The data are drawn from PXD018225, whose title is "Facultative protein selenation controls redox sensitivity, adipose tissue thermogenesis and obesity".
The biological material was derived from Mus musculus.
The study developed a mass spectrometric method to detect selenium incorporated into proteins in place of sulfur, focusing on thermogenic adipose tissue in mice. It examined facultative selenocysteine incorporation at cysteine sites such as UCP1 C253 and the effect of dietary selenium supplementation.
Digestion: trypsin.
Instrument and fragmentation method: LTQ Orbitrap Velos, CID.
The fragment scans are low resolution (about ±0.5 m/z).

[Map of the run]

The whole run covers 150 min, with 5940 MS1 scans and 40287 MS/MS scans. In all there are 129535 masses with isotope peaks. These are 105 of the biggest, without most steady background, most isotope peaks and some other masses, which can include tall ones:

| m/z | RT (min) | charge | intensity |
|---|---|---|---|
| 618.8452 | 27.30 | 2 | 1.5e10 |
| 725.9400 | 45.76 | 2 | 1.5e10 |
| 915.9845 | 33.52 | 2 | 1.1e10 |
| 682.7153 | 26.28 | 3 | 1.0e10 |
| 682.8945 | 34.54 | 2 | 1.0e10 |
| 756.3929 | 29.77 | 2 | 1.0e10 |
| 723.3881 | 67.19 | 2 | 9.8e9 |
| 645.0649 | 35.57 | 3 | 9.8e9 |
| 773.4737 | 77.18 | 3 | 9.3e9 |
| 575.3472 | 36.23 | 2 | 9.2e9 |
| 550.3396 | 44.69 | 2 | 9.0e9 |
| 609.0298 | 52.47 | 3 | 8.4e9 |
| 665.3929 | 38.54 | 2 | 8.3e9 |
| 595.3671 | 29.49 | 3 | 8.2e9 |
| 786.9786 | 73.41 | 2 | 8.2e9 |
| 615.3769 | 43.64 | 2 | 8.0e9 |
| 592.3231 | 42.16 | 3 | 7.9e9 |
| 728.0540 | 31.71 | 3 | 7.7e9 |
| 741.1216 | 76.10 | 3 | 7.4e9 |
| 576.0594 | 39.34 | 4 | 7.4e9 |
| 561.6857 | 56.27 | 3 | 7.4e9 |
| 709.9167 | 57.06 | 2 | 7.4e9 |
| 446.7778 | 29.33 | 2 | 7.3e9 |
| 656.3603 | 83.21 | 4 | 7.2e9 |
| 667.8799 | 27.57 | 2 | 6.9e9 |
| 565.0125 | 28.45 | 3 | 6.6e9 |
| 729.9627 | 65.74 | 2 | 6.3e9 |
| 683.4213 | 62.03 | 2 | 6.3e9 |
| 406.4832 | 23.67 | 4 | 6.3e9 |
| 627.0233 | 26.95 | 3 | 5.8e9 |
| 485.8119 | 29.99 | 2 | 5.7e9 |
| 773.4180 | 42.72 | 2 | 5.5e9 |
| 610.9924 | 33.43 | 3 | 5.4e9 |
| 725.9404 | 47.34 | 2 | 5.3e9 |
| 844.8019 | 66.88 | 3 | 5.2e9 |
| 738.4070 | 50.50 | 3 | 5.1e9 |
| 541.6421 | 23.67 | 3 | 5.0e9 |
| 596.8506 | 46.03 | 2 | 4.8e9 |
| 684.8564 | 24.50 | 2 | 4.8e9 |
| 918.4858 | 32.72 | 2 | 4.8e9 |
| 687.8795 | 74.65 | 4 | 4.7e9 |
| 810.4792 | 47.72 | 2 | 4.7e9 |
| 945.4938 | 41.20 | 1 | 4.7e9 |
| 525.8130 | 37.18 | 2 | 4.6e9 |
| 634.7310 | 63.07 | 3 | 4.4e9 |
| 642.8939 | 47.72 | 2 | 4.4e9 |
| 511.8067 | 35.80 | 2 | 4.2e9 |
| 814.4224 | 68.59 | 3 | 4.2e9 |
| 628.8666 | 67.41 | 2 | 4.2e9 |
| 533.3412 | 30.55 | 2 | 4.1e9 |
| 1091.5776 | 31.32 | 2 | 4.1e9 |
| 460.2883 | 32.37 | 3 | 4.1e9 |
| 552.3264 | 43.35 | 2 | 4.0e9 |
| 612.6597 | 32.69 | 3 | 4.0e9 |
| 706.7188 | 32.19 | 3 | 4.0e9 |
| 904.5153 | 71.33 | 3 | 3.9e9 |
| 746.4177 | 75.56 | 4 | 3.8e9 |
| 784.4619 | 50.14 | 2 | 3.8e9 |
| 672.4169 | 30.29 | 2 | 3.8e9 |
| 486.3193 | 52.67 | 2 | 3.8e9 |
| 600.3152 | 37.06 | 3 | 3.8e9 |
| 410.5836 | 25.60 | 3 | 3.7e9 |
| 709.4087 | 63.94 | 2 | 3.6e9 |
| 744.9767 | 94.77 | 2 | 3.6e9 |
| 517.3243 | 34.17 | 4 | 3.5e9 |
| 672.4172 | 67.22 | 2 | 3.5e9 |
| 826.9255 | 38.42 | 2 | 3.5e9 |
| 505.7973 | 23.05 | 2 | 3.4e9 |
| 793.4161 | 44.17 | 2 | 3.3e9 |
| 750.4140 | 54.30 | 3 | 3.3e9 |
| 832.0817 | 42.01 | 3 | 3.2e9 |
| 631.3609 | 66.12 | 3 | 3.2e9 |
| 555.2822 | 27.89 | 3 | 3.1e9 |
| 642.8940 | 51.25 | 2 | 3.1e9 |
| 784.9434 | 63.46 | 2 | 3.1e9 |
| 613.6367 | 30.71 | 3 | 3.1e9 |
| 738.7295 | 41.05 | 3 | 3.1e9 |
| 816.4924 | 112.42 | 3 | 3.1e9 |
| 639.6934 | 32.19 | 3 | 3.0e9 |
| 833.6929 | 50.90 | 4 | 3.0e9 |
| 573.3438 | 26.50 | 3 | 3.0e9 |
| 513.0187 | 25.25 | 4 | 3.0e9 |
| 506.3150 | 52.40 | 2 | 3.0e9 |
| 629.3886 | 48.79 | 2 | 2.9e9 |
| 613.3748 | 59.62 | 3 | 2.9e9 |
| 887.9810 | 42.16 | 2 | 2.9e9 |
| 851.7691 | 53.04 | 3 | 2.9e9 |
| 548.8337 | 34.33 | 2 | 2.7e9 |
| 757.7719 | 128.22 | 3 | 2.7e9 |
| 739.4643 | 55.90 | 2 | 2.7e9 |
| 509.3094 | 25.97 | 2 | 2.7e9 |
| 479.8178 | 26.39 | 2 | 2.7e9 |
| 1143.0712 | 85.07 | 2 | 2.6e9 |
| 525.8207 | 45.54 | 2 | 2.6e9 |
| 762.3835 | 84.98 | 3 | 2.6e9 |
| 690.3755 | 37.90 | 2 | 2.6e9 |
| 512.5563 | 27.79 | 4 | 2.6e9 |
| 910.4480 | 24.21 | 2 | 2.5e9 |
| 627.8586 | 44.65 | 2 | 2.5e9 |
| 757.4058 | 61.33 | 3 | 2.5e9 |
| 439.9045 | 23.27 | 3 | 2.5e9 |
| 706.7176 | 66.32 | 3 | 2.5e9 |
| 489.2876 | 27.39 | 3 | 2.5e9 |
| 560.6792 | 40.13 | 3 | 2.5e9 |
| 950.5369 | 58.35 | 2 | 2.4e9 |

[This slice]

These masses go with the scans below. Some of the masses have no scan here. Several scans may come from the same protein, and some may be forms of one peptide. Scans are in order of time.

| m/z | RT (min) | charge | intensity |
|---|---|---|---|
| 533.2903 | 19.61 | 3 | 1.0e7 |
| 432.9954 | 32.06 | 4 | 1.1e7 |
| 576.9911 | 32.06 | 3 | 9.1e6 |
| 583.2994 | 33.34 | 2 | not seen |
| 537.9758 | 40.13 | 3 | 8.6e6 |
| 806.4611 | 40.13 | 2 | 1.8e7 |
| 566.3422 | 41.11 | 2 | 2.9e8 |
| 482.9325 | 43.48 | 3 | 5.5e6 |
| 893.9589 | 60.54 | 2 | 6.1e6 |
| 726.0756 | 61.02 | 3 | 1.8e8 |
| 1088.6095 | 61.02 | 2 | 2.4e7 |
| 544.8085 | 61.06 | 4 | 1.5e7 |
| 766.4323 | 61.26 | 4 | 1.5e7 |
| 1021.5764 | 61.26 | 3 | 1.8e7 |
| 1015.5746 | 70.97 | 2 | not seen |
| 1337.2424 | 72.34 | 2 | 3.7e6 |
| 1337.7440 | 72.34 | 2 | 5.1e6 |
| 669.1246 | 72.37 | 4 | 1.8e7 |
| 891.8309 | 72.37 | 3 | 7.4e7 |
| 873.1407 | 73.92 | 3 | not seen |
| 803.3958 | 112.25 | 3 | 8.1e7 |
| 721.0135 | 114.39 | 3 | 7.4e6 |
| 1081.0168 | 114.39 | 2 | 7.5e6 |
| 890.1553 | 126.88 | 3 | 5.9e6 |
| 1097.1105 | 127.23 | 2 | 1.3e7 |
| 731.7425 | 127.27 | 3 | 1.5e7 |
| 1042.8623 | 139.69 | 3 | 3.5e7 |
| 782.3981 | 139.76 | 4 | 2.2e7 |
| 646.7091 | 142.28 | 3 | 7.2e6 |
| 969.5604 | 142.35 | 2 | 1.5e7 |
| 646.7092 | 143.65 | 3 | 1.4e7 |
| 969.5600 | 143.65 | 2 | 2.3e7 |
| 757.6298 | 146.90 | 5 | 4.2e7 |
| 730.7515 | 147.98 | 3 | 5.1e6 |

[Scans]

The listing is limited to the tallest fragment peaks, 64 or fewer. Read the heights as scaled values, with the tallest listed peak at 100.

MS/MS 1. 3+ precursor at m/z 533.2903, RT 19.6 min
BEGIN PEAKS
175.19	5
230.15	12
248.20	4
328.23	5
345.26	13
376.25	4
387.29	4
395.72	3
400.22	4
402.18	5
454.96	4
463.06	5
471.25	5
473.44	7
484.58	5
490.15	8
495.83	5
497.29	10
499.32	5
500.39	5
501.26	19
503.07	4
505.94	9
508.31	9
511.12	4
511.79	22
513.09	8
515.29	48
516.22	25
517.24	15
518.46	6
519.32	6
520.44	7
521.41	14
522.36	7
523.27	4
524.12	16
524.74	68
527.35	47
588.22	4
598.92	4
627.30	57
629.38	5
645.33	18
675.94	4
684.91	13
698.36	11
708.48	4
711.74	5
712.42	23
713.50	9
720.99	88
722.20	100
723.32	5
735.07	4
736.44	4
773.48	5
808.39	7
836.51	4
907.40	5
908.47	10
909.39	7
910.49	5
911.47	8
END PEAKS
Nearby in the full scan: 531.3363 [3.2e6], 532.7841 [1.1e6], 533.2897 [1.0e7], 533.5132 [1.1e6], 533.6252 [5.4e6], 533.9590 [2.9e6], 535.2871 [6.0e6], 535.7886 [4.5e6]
Peaks accounted for: 175.19 [y1], 505.94 [y7^2], 598.92 [y8^2], 627.30 [y9^2], 345.26 [b1], 402.18 [b2], 588.22 [b3], 645.33 [b4], 808.39 [b5], 712.42 [b9^2], 515.29 [y2-17], 629.38 [y3-17], 524.74 [b8-18^2], 527.35 [prec-18^3]
Ranking: {"(+229.16)-DGWGYGSNK(+229.16)R": 0.99}
Source protein: Scaffold attachment factor B1 (Safb, D3YXK2)

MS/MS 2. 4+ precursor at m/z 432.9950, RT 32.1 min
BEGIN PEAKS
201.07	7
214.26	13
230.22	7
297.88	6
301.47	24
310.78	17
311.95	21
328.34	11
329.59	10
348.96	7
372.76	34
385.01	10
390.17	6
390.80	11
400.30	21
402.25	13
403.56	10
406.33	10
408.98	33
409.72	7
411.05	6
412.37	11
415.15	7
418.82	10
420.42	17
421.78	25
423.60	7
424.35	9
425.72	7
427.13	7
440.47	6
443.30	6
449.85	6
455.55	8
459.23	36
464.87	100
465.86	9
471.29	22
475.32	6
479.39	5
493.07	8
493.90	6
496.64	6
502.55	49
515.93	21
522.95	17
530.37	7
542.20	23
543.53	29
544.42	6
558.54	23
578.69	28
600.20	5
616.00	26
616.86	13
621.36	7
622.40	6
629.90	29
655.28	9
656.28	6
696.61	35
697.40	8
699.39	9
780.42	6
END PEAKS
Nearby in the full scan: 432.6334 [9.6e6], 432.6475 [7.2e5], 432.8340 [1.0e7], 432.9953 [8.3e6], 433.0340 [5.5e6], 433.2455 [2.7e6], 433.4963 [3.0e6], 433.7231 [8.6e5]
Peaks accounted for: 402.25 [y3], 530.37 [y4], 780.42 [y6], 390.80 [y6^2], 459.23 [y7^2], 515.93 [y8^2], 629.90 [y9^2], 420.42 [y9^3], 400.30 [b2], 471.29 [b3], 699.39 [b4]
Ranking: {"(+229.16)-GLAC(+125.05)LHHLQNLR": 0.99}
Source protein: Distal membrane-arm assembly complex protein 2 (Dmac2, Q9D7K5)

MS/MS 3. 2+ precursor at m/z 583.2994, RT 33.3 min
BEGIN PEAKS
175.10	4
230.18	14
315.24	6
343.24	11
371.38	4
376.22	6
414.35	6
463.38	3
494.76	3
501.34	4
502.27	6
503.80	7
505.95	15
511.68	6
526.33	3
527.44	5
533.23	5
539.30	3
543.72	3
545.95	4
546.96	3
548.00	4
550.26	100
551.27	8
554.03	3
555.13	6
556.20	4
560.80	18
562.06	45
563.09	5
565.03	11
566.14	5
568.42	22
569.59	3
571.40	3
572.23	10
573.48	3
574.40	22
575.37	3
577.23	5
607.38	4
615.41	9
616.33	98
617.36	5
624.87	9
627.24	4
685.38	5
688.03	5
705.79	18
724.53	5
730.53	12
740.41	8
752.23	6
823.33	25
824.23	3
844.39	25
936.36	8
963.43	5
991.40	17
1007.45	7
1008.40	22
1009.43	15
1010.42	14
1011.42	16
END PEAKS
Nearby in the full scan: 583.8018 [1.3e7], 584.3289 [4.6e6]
Peaks accounted for: 175.10 [y1], 550.26 [y3], 752.23 [y5], 823.33 [y6], 343.24 [b1], 414.35 [b2], 501.34 [b3], 616.33 [b4], 844.39 [b5], 991.40 [b6], 533.23 [y3-17], 315.24 [a1], 963.43 [a6], 574.40 [prec-18^2], 551.27 [y3 13C], 617.36 [b4 13C], 824.23 [y6 13C]
Ranking: {"(+229.16)-IASDC(+125.05)FR": 0.99}
Source protein: NTF2-related export protein 2 (Nxt2, Q3UNA4) (or a close relative)

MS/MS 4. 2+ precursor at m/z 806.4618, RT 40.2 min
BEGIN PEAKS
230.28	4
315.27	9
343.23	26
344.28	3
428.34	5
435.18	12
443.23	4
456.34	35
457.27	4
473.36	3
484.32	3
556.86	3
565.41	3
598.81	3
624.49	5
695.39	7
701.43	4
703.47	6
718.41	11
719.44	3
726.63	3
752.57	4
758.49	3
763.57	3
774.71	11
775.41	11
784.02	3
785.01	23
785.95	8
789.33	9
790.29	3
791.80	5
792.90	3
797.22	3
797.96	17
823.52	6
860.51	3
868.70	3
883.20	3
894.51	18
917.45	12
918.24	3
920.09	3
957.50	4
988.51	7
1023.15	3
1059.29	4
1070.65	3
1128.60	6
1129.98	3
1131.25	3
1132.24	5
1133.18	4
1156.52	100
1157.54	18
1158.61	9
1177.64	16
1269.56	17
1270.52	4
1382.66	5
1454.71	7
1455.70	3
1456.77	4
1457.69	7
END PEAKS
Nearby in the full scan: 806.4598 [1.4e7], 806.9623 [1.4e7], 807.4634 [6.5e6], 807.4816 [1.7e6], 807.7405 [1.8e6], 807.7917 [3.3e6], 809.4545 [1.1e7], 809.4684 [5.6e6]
Peaks accounted for: 435.18 [y3], 718.41 [y6], 789.33 [y7], 860.51 [y8], 917.45 [y9], 988.51 [y10], 1156.52 [y12], 1269.56 [y13], 343.23 [b1], 456.34 [b2], 624.49 [b4], 695.39 [b5], 752.57 [b6], 823.52 [b7], 894.51 [b8], 1177.64 [b11], 315.27 [a1], 428.34 [a2], 457.27 [b2 13C], 719.44 [y6 13C], 790.29 [y7 13C], 1157.54 [y12 13C], 1270.52 [y13 13C]
Ranking: {"(+229.16)-LLPAAGAAPGEPYR": 0.99}
Source protein: Nibrin (Nbn, Q9R207)

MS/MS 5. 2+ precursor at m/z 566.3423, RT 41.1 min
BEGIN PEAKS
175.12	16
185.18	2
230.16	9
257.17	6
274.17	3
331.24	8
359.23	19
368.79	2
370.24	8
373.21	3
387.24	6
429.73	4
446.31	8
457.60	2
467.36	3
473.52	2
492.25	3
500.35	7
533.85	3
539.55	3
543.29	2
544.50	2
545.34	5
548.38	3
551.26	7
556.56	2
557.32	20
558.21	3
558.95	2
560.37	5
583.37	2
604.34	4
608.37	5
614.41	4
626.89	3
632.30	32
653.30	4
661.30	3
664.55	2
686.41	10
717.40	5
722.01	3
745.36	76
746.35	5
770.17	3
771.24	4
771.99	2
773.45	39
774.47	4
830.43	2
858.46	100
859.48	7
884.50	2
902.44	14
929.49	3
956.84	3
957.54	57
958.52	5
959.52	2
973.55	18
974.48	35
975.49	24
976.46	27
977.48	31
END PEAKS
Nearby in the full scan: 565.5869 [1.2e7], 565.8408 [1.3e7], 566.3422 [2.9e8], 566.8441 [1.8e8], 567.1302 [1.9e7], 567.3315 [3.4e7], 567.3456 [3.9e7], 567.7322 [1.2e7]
Peaks accounted for: 175.12 [y1], 274.17 [y2], 387.24 [y3], 500.35 [y4], 686.41 [y5], 773.45 [y6], 359.23 [b1], 446.31 [b2], 632.30 [b3], 745.36 [b4], 858.46 [b5], 957.54 [b6], 257.17 [y2-17], 370.24 [y3-17], 331.24 [a1], 604.34 [a3], 717.40 [a4], 830.43 [a5], 557.32 [prec-18^2], 746.35 [b4 13C], 774.47 [y6 13C], 859.48 [b5 13C], 958.52 [b6 13C]
Ranking: {"(+229.16)-ESWILVR": 0.99}
Source protein: RUS family member 1 (Rusf1, Q91W34)

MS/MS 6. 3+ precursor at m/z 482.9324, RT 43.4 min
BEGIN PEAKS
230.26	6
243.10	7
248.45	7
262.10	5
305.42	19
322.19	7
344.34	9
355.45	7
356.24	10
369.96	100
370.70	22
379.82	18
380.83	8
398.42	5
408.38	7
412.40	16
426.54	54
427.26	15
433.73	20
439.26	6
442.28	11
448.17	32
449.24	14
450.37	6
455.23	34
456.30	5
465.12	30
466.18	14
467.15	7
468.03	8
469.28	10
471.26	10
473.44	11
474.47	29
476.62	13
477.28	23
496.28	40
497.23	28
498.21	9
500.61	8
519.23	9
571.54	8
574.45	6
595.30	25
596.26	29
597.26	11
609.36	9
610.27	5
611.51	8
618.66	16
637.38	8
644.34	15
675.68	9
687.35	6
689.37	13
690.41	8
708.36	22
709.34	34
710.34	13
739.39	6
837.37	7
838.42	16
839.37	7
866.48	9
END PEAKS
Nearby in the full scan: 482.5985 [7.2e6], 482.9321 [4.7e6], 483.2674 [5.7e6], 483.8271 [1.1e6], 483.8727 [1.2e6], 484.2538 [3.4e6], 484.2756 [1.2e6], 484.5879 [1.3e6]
Peaks accounted for: 262.10 [y2], 369.96 [y7^2], 709.34 [b4], 355.45 [b4^2], 837.37 [b5], 448.17 [b6^2], 496.28 [b7^2], 477.28 [prec-18^3], 710.34 [b4 13C]
Ranking: {"(+229.16)-GHREQGPPPSR": 0.35, "(+229.16)-EHLELFWSR at M+1": 0.35, "other": 0.30}
The evidence is split between these peptides.
Source protein: Predicted gene 867 (Gm867, A0A1W2P7T4), if the peptide is right

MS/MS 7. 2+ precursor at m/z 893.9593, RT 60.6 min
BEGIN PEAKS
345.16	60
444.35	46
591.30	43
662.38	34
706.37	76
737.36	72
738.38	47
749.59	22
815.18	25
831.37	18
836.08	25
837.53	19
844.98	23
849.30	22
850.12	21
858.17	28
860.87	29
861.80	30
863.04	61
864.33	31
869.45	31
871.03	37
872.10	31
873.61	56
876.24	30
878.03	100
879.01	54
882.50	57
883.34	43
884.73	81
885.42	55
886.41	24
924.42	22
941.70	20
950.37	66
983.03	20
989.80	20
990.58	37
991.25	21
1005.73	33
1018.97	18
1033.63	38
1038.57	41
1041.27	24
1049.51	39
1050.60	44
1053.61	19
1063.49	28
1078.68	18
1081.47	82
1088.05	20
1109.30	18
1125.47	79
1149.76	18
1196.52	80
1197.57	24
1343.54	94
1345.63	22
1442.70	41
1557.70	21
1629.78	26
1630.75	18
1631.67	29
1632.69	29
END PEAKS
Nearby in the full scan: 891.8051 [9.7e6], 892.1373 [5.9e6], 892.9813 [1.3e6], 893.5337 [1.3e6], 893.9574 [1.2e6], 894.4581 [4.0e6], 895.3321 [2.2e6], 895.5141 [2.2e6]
Peaks accounted for: 706.37 [y6], 837.53 [y7], 924.42 [y8], 1038.57 [y9], 1125.47 [y10], 1196.52 [y11], 1343.54 [y12], 1442.70 [y13], 345.16 [b1], 444.35 [b2], 591.30 [b3], 662.38 [b4], 950.37 [b7], 1081.47 [b8], 1063.49 [b8-18], 884.73 [prec-18^2], 1197.57 [y11 13C]
Ranking: {"(+229.16)-DVFASNSMPYIGTR": 0.99}
Source protein: Midasin (Mdn1, A2ANY6)

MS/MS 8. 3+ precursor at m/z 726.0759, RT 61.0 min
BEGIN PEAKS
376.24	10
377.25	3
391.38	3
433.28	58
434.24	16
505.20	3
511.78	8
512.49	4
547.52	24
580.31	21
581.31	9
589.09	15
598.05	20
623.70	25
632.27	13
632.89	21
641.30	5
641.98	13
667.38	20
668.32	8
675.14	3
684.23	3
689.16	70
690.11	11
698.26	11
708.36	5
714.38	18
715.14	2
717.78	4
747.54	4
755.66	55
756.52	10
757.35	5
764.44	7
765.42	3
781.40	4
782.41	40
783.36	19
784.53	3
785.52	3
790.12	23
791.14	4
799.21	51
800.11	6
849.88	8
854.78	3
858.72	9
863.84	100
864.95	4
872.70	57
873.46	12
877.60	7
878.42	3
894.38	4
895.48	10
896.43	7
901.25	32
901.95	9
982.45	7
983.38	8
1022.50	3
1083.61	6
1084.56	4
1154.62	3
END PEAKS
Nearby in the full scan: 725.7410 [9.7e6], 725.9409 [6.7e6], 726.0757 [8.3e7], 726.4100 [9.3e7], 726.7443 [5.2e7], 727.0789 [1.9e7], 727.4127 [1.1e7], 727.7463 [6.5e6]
Peaks accounted for: 376.24 [y1], 433.28 [y2], 580.31 [y3], 667.38 [y4], 782.41 [y5], 895.48 [y6], 982.45 [y7], 1083.61 [y8], 1154.62 [y9], 641.98 [y10^2], 781.40 [b5], 391.38 [b5^2], 894.38 [b6], 1022.50 [b7], 511.78 [b7^2], 547.52 [b8^2], 598.05 [b9^2], 641.30 [b10^2], 799.21 [b13^2], 872.70 [b14^2], 901.25 [b15^2], 790.12 [b13-18^2], 698.26 [y11^2 or b11^2], 755.66 [b12^2 or y12^2], 377.25 [y1 13C], 434.24 [y2 13C], 581.31 [y3 13C], 668.32 [y4 13C], 783.36 [y5 13C], 896.43 [y6 13C], 1084.56 [y8 13C]
Ranking: {"(+229.16)-IHSVDLQATSLDSFGK(+229.16)": 0.99}
Source protein: Acyl-CoA dehydrogenase family member 10 (Acad10, Q8K370)

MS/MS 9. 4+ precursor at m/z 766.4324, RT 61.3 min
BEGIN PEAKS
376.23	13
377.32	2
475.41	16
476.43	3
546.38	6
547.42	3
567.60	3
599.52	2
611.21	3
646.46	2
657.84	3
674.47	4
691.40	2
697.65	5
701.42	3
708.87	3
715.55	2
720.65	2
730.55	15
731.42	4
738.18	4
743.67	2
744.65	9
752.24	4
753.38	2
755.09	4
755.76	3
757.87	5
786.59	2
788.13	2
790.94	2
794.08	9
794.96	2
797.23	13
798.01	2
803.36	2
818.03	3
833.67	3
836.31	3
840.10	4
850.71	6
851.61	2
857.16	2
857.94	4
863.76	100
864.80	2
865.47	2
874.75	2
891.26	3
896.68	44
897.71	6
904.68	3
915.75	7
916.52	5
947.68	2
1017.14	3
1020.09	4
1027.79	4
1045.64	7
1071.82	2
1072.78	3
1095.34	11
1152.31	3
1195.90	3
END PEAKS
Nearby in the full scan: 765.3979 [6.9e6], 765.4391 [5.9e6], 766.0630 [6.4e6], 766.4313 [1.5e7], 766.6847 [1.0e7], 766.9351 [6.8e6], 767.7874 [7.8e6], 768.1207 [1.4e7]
Peaks accounted for: 376.23 [y1], 475.41 [y2], 546.38 [y3], 674.47 [y4], 744.65 [b10^2], 794.08 [b11^2], 1095.34 [b17^2], 377.32 [y1 13C], 476.43 [y2 13C]
Ranking: {"(+229.16)-NPK(+229.16)PSSETSTVLMSDGVLSQAVK(+229.16)": 0.99}
Source protein: G-patch domain and KOW motifs-containing protein (Gpkow, Q56A08)

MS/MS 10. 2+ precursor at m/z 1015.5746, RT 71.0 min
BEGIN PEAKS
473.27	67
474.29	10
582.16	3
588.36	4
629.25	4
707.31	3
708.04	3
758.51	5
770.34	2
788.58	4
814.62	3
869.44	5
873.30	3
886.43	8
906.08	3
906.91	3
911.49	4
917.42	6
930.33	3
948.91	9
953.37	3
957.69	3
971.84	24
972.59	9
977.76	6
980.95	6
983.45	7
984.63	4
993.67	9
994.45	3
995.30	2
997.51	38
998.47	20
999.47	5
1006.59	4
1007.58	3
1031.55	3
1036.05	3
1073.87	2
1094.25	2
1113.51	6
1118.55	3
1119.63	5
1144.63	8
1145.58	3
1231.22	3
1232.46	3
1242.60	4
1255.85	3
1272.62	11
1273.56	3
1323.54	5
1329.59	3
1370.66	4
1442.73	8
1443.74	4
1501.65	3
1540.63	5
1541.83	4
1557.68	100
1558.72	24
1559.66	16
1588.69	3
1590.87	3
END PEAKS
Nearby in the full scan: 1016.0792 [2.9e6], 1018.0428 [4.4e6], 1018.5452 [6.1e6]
Peaks accounted for: 473.27 [y2], 588.36 [y3], 758.51 [y5], 886.43 [y6], 1113.51 [y8], 1242.60 [y9], 1370.66 [y10], 1501.65 [y11], 1588.69 [y12], 917.42 [b6], 1031.55 [b7], 1144.63 [b8], 1272.62 [b9], 1329.59 [b10], 1442.73 [b11], 1557.68 [b12], 869.44 [y6-17], 770.34 [b5-18], 1540.63 [b12-17], 1006.59 [prec-18^2], 474.29 [y2 13C], 1145.58 [b8 13C], 1273.56 [b9 13C], 1443.74 [b11 13C], 1541.83 [b12-17 13C], 1558.72 [b12 13C]
Ranking: {"(+229.16)-LVSMQENLQGLDPK(+229.16)": 0.99}
Source protein: Scavenger receptor class A member 3 (Scara3, Q8C850)

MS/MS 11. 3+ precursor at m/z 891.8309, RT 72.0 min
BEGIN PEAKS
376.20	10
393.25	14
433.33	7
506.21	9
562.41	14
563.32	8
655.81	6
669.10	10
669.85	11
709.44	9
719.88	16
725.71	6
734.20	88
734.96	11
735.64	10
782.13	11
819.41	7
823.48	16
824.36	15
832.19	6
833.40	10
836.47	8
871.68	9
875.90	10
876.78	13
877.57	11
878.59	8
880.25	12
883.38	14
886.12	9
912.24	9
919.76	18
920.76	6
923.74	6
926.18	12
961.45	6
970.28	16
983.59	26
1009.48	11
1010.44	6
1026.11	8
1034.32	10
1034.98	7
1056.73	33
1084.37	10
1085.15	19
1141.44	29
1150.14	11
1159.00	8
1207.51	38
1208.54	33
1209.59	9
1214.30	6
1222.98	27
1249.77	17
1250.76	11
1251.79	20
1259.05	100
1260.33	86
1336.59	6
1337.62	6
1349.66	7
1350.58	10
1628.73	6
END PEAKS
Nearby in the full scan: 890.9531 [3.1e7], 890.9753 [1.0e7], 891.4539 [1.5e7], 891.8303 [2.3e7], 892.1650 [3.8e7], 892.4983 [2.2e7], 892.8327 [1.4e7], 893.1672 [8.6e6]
Peaks accounted for: 376.20 [y1], 562.41 [y2], 709.44 [y3], 823.48 [y4], 1009.48 [y5], 1207.51 [y7], 1336.59 [y8], 669.10 [y8^2], 875.90 [y10^2], 919.76 [y11^2], 970.28 [y12^2], 1034.32 [y13^2], 1141.44 [y15^2], 393.25 [b1], 506.21 [b2], 735.64 [b4], 836.47 [b5], 923.74 [b6], 1337.62 [b8], 669.85 [b8^2], 734.20 [b9^2], 833.40 [b11^2], 926.18 [b12^2], 1056.73 [b14^2], 819.41 [b5-17], 886.12 [prec-18^3], 1010.44 [y5 13C], 1208.54 [y7 13C]
Ranking: {"(+229.16)-YLTQTSGK(+229.16)EPTWNFWK(+229.16)": 0.99}
Source protein: Glutathione peroxidase 7 (Gpx7, Q99LJ6)

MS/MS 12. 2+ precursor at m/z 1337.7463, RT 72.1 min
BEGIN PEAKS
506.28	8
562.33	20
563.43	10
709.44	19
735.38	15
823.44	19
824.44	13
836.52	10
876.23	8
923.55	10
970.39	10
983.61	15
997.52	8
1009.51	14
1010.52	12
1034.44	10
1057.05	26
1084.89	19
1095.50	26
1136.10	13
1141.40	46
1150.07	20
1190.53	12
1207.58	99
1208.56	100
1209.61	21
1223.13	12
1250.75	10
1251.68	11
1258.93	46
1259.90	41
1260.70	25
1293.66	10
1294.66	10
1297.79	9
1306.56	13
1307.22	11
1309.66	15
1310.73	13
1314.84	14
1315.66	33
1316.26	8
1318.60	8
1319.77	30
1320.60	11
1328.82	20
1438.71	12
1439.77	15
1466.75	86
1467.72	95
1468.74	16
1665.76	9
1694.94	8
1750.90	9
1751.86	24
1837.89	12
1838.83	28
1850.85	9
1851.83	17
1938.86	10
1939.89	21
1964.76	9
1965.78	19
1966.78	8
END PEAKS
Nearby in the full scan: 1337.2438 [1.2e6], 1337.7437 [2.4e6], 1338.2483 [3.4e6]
Peaks accounted for: 562.33 [y2], 709.44 [y3], 823.44 [y4], 1009.51 [y5], 1207.58 [y7], 1750.90 [y10], 876.23 [y10^2], 1837.89 [y11], 1141.40 [y15^2], 506.28 [b2], 735.38 [b4], 836.52 [b5], 923.55 [b6], 1466.75 [b9], 1850.85 [b12], 1190.53 [y7-17], 1319.77 [b8-18], 563.43 [y2 13C], 1320.60 [b8-18 13C], 1467.72 [b9 13C]
Ranking: {"(+229.16)-YLTQTSGK(+229.16)EPTWNFWK(+229.16) at M+1": 0.85, "(+229.16)-YLTQTSGK(+229.16)EPTWN(+0.98)FWK(+229.16)": 0.10}
Either deamidation, or the instrument picked a heavier isotope.
Source protein: Glutathione peroxidase 7 (Gpx7, Q99LJ6)

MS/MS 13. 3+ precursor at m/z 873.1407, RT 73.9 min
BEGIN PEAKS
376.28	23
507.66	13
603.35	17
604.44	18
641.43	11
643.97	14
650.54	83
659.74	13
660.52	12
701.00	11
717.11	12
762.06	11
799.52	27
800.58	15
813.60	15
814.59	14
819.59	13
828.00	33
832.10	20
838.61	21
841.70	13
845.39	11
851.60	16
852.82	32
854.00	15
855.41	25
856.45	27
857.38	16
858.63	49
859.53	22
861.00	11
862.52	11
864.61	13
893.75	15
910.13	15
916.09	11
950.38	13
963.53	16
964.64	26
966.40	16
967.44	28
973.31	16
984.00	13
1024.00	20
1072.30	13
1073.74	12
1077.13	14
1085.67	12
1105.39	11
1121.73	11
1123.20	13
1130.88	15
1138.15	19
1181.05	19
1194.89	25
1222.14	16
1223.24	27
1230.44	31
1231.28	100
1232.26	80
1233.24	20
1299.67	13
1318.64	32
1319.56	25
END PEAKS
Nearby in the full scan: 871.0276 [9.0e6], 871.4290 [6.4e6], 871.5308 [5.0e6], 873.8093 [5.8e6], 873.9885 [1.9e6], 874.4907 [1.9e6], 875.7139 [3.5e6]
Peaks accounted for: 376.28 [y1], 603.35 [y3], 799.52 [y5], 643.97 [y9^2], 893.75 [y13^2], 717.11 [b9^2], 910.13 [b12^2], 1072.30 [b15^2], 1121.73 [b16^2], 832.10 [b11^2 or b4], 800.58 [y5 13C]
Ranking: {"(+229.16)-NC(+125.05)FLC(+125.05)ATVTTERPVQVK(+229.16)": 0.95}
Source protein: Exocyst complex component 1 (Exoc1, Q8R3S6)

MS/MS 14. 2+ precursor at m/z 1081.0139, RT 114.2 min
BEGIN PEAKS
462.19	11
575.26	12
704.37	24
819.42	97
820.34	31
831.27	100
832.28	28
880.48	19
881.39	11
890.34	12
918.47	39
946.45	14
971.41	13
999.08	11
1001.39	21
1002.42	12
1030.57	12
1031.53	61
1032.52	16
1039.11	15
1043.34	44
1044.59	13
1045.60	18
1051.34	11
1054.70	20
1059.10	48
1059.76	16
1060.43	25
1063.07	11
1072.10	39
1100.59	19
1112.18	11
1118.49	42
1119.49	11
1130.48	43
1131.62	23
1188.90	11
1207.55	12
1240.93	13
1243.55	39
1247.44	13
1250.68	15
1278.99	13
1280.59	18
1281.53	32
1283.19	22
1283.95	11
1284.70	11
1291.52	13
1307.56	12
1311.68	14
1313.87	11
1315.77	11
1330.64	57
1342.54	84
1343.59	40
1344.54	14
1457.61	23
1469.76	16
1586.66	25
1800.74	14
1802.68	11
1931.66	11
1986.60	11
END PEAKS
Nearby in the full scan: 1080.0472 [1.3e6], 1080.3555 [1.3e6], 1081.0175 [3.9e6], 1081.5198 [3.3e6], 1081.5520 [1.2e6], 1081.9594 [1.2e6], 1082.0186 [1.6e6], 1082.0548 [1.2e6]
Peaks accounted for: 831.27 [y5], 946.45 [y6], 1043.34 [y7], 1130.48 [y8], 1243.55 [y9], 1342.54 [y10], 1457.61 [y11], 1586.66 [y12], 1800.74 [y14], 462.19 [b2], 575.26 [b3], 704.37 [b4], 819.42 [b5], 918.47 [b6], 1031.53 [b7], 1118.49 [b8], 1330.64 [b10], 1100.59 [b8-18], 1072.10 [prec-18^2], 820.34 [b5 13C], 832.28 [y5 13C], 1032.52 [b7 13C], 1119.49 [b8 13C], 1131.62 [y8 13C], 1343.59 [y10 13C]
Ranking: {"(+229.16)-MTIEDVLSPDTC(+125.05)VC(+125.05)R": 0.99}
Source protein: G-patch domain and KOW motifs-containing protein (Gpkow, Q56A08)

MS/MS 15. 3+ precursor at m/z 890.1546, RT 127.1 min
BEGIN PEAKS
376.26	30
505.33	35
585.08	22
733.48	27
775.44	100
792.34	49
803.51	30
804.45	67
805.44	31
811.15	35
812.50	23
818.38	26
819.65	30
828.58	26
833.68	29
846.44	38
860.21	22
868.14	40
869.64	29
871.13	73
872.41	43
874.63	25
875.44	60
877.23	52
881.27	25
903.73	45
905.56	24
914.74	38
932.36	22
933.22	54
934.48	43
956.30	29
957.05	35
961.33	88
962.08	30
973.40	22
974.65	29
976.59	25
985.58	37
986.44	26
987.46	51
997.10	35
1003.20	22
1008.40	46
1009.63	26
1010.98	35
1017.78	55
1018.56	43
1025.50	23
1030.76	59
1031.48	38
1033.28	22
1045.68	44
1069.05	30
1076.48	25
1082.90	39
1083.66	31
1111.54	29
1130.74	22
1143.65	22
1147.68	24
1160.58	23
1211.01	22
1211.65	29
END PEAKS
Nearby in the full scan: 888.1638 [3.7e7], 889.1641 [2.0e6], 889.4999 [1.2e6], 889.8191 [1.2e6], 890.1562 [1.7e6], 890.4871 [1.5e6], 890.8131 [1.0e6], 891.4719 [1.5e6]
Peaks accounted for: 376.26 [y1], 505.33 [y2], 804.45 [y5], 1030.76 [y7], 846.44 [y13^2], 1069.05 [y17^2], 1147.68 [y19^2], 792.34 [b6], 976.59 [b8], 819.65 [b14^2], 932.36 [b16^2], 961.33 [b17^2], 1017.78 [b18^2], 1143.65 [y8-18], 805.44 [y5 13C]
Ranking: {"(+229.16)-SGSAFLPSLSQDSMLLGLEEK(+229.16) at M+1": 0.90}
Source protein: Phospholipid-transporting ATPase VA (Atp10a, O54827)

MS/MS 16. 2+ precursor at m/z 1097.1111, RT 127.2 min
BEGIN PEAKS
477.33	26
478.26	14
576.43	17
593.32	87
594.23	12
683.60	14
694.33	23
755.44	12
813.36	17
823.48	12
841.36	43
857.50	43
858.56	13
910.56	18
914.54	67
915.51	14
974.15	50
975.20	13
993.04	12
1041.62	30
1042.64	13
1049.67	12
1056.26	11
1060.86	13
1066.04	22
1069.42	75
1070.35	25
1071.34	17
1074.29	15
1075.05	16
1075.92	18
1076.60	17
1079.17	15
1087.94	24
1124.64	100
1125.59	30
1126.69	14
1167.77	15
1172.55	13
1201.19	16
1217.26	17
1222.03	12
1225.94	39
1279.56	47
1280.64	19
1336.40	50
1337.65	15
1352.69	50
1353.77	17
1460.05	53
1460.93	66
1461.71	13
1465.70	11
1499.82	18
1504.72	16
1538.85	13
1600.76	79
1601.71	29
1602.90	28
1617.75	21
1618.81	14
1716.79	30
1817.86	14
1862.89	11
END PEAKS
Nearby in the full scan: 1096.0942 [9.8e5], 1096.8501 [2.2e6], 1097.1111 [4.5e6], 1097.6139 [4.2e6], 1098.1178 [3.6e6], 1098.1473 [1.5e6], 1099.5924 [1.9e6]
Peaks accounted for: 477.33 [y2], 576.43 [y3], 857.50 [y6], 914.54 [y7], 1124.64 [y9], 1352.69 [y10], 1499.82 [y11], 1600.76 [y12], 1862.89 [y14], 478.26 [b2], 593.32 [b3], 694.33 [b4], 841.36 [b5], 1069.42 [b6], 1279.56 [b8], 1504.72 [b11], 1617.75 [b12], 1716.79 [b13], 1817.86 [b14], 823.48 [b5-18], 813.36 [a5], 1087.94 [prec-18^2], 594.23 [b3 13C], 915.51 [y7 13C], 1070.35 [b6 13C], 1125.59 [y9 13C], 1280.64 [b8 13C], 1353.77 [y10 13C], 1601.71 [y12 13C], 1618.81 [b12 13C]
Ranking: {"(+229.16)-TFDTFC(+125.05)PLGPALVTK(+229.16)": 0.99}
Source protein: Oxaloacetate tautomerase Fahd2a, mitochondrial (Fahd2a, Q3TC72)

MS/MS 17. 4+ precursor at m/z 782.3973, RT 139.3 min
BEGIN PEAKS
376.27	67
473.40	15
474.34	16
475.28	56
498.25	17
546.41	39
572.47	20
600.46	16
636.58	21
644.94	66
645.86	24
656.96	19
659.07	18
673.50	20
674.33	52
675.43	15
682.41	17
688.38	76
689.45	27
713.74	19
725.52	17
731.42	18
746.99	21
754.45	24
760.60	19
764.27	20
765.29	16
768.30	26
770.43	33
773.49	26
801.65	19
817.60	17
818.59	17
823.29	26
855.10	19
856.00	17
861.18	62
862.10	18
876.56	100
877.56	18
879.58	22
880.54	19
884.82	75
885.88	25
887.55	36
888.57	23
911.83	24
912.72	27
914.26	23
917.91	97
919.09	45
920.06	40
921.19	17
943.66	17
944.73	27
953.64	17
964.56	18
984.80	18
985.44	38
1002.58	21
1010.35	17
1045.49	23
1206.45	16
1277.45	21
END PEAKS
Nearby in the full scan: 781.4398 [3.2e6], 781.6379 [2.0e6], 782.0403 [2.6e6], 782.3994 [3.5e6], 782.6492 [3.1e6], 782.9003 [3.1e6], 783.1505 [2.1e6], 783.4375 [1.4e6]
Peaks accounted for: 376.27 [y1], 475.28 [y2], 546.41 [y3], 770.43 [y11^2], 876.56 [y13^2], 984.80 [y15^2], 1045.49 [b7], 773.49 [a5]
Ranking: {"(+229.16)-NLMNVLMNESPDPEPDC(+125.05)DVLAVK(+229.16)": 0.99}
Source protein: Trafficking protein particle complex subunit 11 (Trappc11, B2RXC1)

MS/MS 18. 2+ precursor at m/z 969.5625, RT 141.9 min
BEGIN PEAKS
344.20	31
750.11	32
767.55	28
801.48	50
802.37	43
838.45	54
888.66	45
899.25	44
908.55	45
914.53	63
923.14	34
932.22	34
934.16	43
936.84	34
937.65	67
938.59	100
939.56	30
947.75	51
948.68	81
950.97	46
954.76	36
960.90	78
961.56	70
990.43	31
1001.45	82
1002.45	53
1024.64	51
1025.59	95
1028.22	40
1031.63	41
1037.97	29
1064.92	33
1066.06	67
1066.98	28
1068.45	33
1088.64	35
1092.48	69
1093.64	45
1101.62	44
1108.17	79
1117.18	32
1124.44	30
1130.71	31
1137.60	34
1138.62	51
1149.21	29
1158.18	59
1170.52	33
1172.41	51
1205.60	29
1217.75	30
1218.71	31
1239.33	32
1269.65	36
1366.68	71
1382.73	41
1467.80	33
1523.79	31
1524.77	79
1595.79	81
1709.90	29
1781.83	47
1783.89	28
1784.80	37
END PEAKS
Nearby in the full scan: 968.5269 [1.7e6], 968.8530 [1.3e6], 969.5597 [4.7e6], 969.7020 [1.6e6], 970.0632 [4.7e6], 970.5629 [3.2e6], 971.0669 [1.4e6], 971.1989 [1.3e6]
Peaks accounted for: 937.65 [y9], 1024.64 [y10], 1523.79 [y14], 344.20 [b1], 801.48 [b5], 914.53 [b6], 1001.45 [b7], 960.90 [prec-18^2], 1002.45 [b7 13C]
Ranking: {"(+229.16)-NAGTC(+125.05)LSPAVIVGLLR": 0.90}
Source protein: D-3-phosphoglycerate dehydrogenase (Phgdh, Q61753)

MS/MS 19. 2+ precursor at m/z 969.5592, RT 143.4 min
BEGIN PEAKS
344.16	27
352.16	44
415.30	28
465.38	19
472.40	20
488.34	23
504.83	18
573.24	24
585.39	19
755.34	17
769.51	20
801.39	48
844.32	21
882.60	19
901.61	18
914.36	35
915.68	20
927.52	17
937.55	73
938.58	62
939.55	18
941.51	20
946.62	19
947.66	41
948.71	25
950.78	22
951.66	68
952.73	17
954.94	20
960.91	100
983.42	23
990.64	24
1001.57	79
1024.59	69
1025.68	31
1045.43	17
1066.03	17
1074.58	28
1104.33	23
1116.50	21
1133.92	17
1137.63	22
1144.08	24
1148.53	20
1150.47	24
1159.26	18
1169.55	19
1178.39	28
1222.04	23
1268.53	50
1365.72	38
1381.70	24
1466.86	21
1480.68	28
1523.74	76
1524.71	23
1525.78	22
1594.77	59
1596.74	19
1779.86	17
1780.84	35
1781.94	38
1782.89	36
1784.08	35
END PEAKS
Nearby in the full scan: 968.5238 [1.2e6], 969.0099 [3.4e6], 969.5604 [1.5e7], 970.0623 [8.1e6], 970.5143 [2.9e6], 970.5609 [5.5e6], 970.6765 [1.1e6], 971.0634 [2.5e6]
Same precursor as scan 18, but 2 min later. Recurring here: that scan's b1, b5, b6, b7, y9, y10 and y14.
Peaks accounted for: 769.51 [y7], 937.55 [y9], 1024.59 [y10], 1137.63 [y11], 1365.72 [y12], 1466.86 [y13], 1523.74 [y14], 1594.77 [y15], 344.16 [b1], 415.30 [b2], 472.40 [b3], 573.24 [b4], 801.39 [b5], 914.36 [b6], 1001.57 [b7], 1169.55 [b9], 1268.53 [b10], 1381.70 [b11], 1480.68 [b12], 983.42 [b7-18], 960.91 [prec-18^2], 1025.68 [y10 13C], 1524.71 [y14 13C]
Ranking: {"(+229.16)-NAGTC(+125.05)LSPAVIVGLLR": 0.99}
Source protein: D-3-phosphoglycerate dehydrogenase (Phgdh, Q61753)

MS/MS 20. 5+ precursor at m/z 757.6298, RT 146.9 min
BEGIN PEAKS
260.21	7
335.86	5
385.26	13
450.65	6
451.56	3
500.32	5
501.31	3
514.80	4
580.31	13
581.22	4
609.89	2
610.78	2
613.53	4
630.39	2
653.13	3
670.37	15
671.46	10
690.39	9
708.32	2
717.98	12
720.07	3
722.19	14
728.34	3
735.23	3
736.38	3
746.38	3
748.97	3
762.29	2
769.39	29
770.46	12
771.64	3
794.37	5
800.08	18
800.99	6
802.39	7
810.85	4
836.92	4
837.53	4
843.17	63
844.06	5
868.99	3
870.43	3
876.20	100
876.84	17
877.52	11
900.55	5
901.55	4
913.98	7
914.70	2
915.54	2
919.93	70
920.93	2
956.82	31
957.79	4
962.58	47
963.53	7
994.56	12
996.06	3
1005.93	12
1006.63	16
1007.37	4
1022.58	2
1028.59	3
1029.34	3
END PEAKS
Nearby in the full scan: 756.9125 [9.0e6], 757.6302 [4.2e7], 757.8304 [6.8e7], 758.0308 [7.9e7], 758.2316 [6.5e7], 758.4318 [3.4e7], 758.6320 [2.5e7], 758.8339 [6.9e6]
Peaks accounted for: 1022.58 [y9], 800.08 [y19^3], 843.17 [y20^3], 876.20 [y21^3], 919.93 [y22^3], 962.58 [y23^3], 1005.93 [y24^3], 500.32 [b3], 613.53 [b4], 670.37 [b5], 769.39 [b6], 385.26 [b6^2], 900.55 [b7], 1028.59 [b8], 580.31 [b9^2], 690.39 [y16^3 or y10^2], 770.46 [b6 13C]
Ranking: {"(+229.16)-QAALGVMQMVEDTLIEHAHTK(+229.16)PLLPSQLVR": 0.90}
Source protein: Insulin-degrading enzyme (Ide, Q9JHR7)

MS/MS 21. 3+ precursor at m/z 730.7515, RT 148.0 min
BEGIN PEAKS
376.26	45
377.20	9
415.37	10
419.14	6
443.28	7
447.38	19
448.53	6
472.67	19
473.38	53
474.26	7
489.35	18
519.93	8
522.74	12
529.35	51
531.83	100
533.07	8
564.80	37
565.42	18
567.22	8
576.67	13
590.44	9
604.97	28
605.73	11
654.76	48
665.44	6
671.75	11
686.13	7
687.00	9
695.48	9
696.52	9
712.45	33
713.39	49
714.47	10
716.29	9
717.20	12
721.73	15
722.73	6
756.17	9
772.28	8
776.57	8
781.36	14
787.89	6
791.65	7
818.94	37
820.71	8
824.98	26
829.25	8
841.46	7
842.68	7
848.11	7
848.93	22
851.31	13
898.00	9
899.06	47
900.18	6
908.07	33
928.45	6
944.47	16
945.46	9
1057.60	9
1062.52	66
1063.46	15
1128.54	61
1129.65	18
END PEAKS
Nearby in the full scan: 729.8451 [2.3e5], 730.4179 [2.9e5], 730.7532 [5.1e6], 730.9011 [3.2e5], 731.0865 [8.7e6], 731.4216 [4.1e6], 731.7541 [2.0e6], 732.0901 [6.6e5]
Peaks accounted for: 376.26 [y1], 489.35 [y2], 590.44 [y3], 1062.52 [y6], 531.83 [y6^2], 567.22 [y7^2], 716.29 [b4], 944.47 [b6], 1057.60 [b7], 529.35 [b7^2], 1128.54 [b8], 564.80 [b8^2], 687.00 [b10^2], 851.31 [b12^2], 945.46 [b6 13C], 1063.46 [y6 13C], 1129.65 [b8 13C]
Ranking: {"(+229.16)-FPEILDLAPFC(+125.05)TLK(+229.16)": 0.99}
Source protein: Ubiquitin carboxyl-terminal hydrolase 16 (Usp16, Q99LG0)

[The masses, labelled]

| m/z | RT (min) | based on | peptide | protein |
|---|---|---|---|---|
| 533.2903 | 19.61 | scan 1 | (+229.16)-DGWGYGSNK(+229.16)R | Safb |
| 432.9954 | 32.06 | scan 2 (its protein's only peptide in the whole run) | (+229.16)-GLAC(+125.05)LHHLQNLR | Dmac2 (rests on one peptide) |
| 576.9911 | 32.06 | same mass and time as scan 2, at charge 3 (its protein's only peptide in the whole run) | (+229.16)-GLAC(+125.05)LHHLQNLR | Dmac2 (rests on one peptide) |
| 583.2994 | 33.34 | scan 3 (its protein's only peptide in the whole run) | (+229.16)-IASDC(+125.05)FR | Nxt2 (or a close relative) (rests on one peptide) |
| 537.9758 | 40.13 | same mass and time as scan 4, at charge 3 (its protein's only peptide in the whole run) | (+229.16)-LLPAAGAAPGEPYR | Nbn (rests on one peptide) |
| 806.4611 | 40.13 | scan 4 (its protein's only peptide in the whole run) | (+229.16)-LLPAAGAAPGEPYR | Nbn (rests on one peptide) |
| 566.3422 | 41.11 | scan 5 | (+229.16)-ESWILVR | Rusf1 |
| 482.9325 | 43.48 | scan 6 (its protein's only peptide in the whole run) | (+229.16)-GHREQGPPPSR (only a guess) | Gm867, if the peptide is right (rests on one peptide) |
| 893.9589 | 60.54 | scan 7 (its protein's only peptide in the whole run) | (+229.16)-DVFASNSMPYIGTR | Mdn1 (rests on one peptide) |
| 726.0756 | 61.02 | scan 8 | (+229.16)-IHSVDLQATSLDSFGK(+229.16) | Acad10 |
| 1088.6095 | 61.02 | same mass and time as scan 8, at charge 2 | (+229.16)-IHSVDLQATSLDSFGK(+229.16) | Acad10 |
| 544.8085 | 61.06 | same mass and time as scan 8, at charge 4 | (+229.16)-IHSVDLQATSLDSFGK(+229.16) | Acad10 |
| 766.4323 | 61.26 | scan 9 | (+229.16)-NPK(+229.16)PSSETSTVLMSDGVLSQAVK(+229.16) | Gpkow |
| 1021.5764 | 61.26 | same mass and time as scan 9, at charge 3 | (+229.16)-NPK(+229.16)PSSETSTVLMSDGVLSQAVK(+229.16) | Gpkow |
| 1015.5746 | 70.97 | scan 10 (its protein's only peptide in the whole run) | (+229.16)-LVSMQENLQGLDPK(+229.16) | Scara3 (rests on one peptide) |
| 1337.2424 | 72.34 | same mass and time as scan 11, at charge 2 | (+229.16)-YLTQTSGK(+229.16)EPTWNFWK(+229.16) | Gpx7 |
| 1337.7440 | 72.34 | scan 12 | (+229.16)-YLTQTSGK(+229.16)EPTWNFWK(+229.16) at M+1 | Gpx7 |
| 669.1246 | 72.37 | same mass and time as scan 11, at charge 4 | (+229.16)-YLTQTSGK(+229.16)EPTWNFWK(+229.16) | Gpx7 |
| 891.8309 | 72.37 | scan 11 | (+229.16)-YLTQTSGK(+229.16)EPTWNFWK(+229.16) | Gpx7 |
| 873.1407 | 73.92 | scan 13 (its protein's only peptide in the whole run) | (+229.16)-NC(+125.05)FLC(+125.05)ATVTTERPVQVK(+229.16) | Exoc1 (rests on one peptide) |
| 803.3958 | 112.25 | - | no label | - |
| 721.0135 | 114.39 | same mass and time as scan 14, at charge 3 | (+229.16)-MTIEDVLSPDTC(+125.05)VC(+125.05)R | Gpkow |
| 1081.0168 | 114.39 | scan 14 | (+229.16)-MTIEDVLSPDTC(+125.05)VC(+125.05)R | Gpkow |
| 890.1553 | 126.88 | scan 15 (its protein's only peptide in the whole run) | (+229.16)-SGSAFLPSLSQDSMLLGLEEK(+229.16) at M+1 | Atp10a (rests on one peptide) |
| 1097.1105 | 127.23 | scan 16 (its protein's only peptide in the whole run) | (+229.16)-TFDTFC(+125.05)PLGPALVTK(+229.16) | Fahd2a (rests on one peptide) |
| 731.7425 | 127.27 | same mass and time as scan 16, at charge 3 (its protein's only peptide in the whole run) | (+229.16)-TFDTFC(+125.05)PLGPALVTK(+229.16) | Fahd2a (rests on one peptide) |
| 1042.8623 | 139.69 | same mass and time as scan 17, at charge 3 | (+229.16)-NLMNVLMNESPDPEPDC(+125.05)DVLAVK(+229.16) | Trappc11 |
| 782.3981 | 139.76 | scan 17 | (+229.16)-NLMNVLMNESPDPEPDC(+125.05)DVLAVK(+229.16) | Trappc11 |
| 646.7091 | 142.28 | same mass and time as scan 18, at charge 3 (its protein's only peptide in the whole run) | (+229.16)-NAGTC(+125.05)LSPAVIVGLLR | Phgdh (rests on one peptide) |
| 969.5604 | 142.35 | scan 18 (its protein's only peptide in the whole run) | (+229.16)-NAGTC(+125.05)LSPAVIVGLLR | Phgdh (rests on one peptide) |
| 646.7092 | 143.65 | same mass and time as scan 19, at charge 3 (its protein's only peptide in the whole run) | (+229.16)-NAGTC(+125.05)LSPAVIVGLLR | Phgdh (rests on one peptide) |
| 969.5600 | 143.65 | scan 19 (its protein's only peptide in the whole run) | (+229.16)-NAGTC(+125.05)LSPAVIVGLLR | Phgdh (rests on one peptide) |
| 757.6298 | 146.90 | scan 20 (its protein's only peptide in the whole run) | (+229.16)-QAALGVMQMVEDTLIEHAHTK(+229.16)PLLPSQLVR | Ide (rests on one peptide) |
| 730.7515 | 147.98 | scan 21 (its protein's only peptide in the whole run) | (+229.16)-FPEILDLAPFC(+125.05)TLK(+229.16) | Usp16 (rests on one peptide) |

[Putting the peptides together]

- Scans 9 and 14: 2 peptides of G-patch domain and KOW motifs-containing protein (Gpkow, Q56A08). These scans cover residues 84-106 and 393-407 of its 488 residues.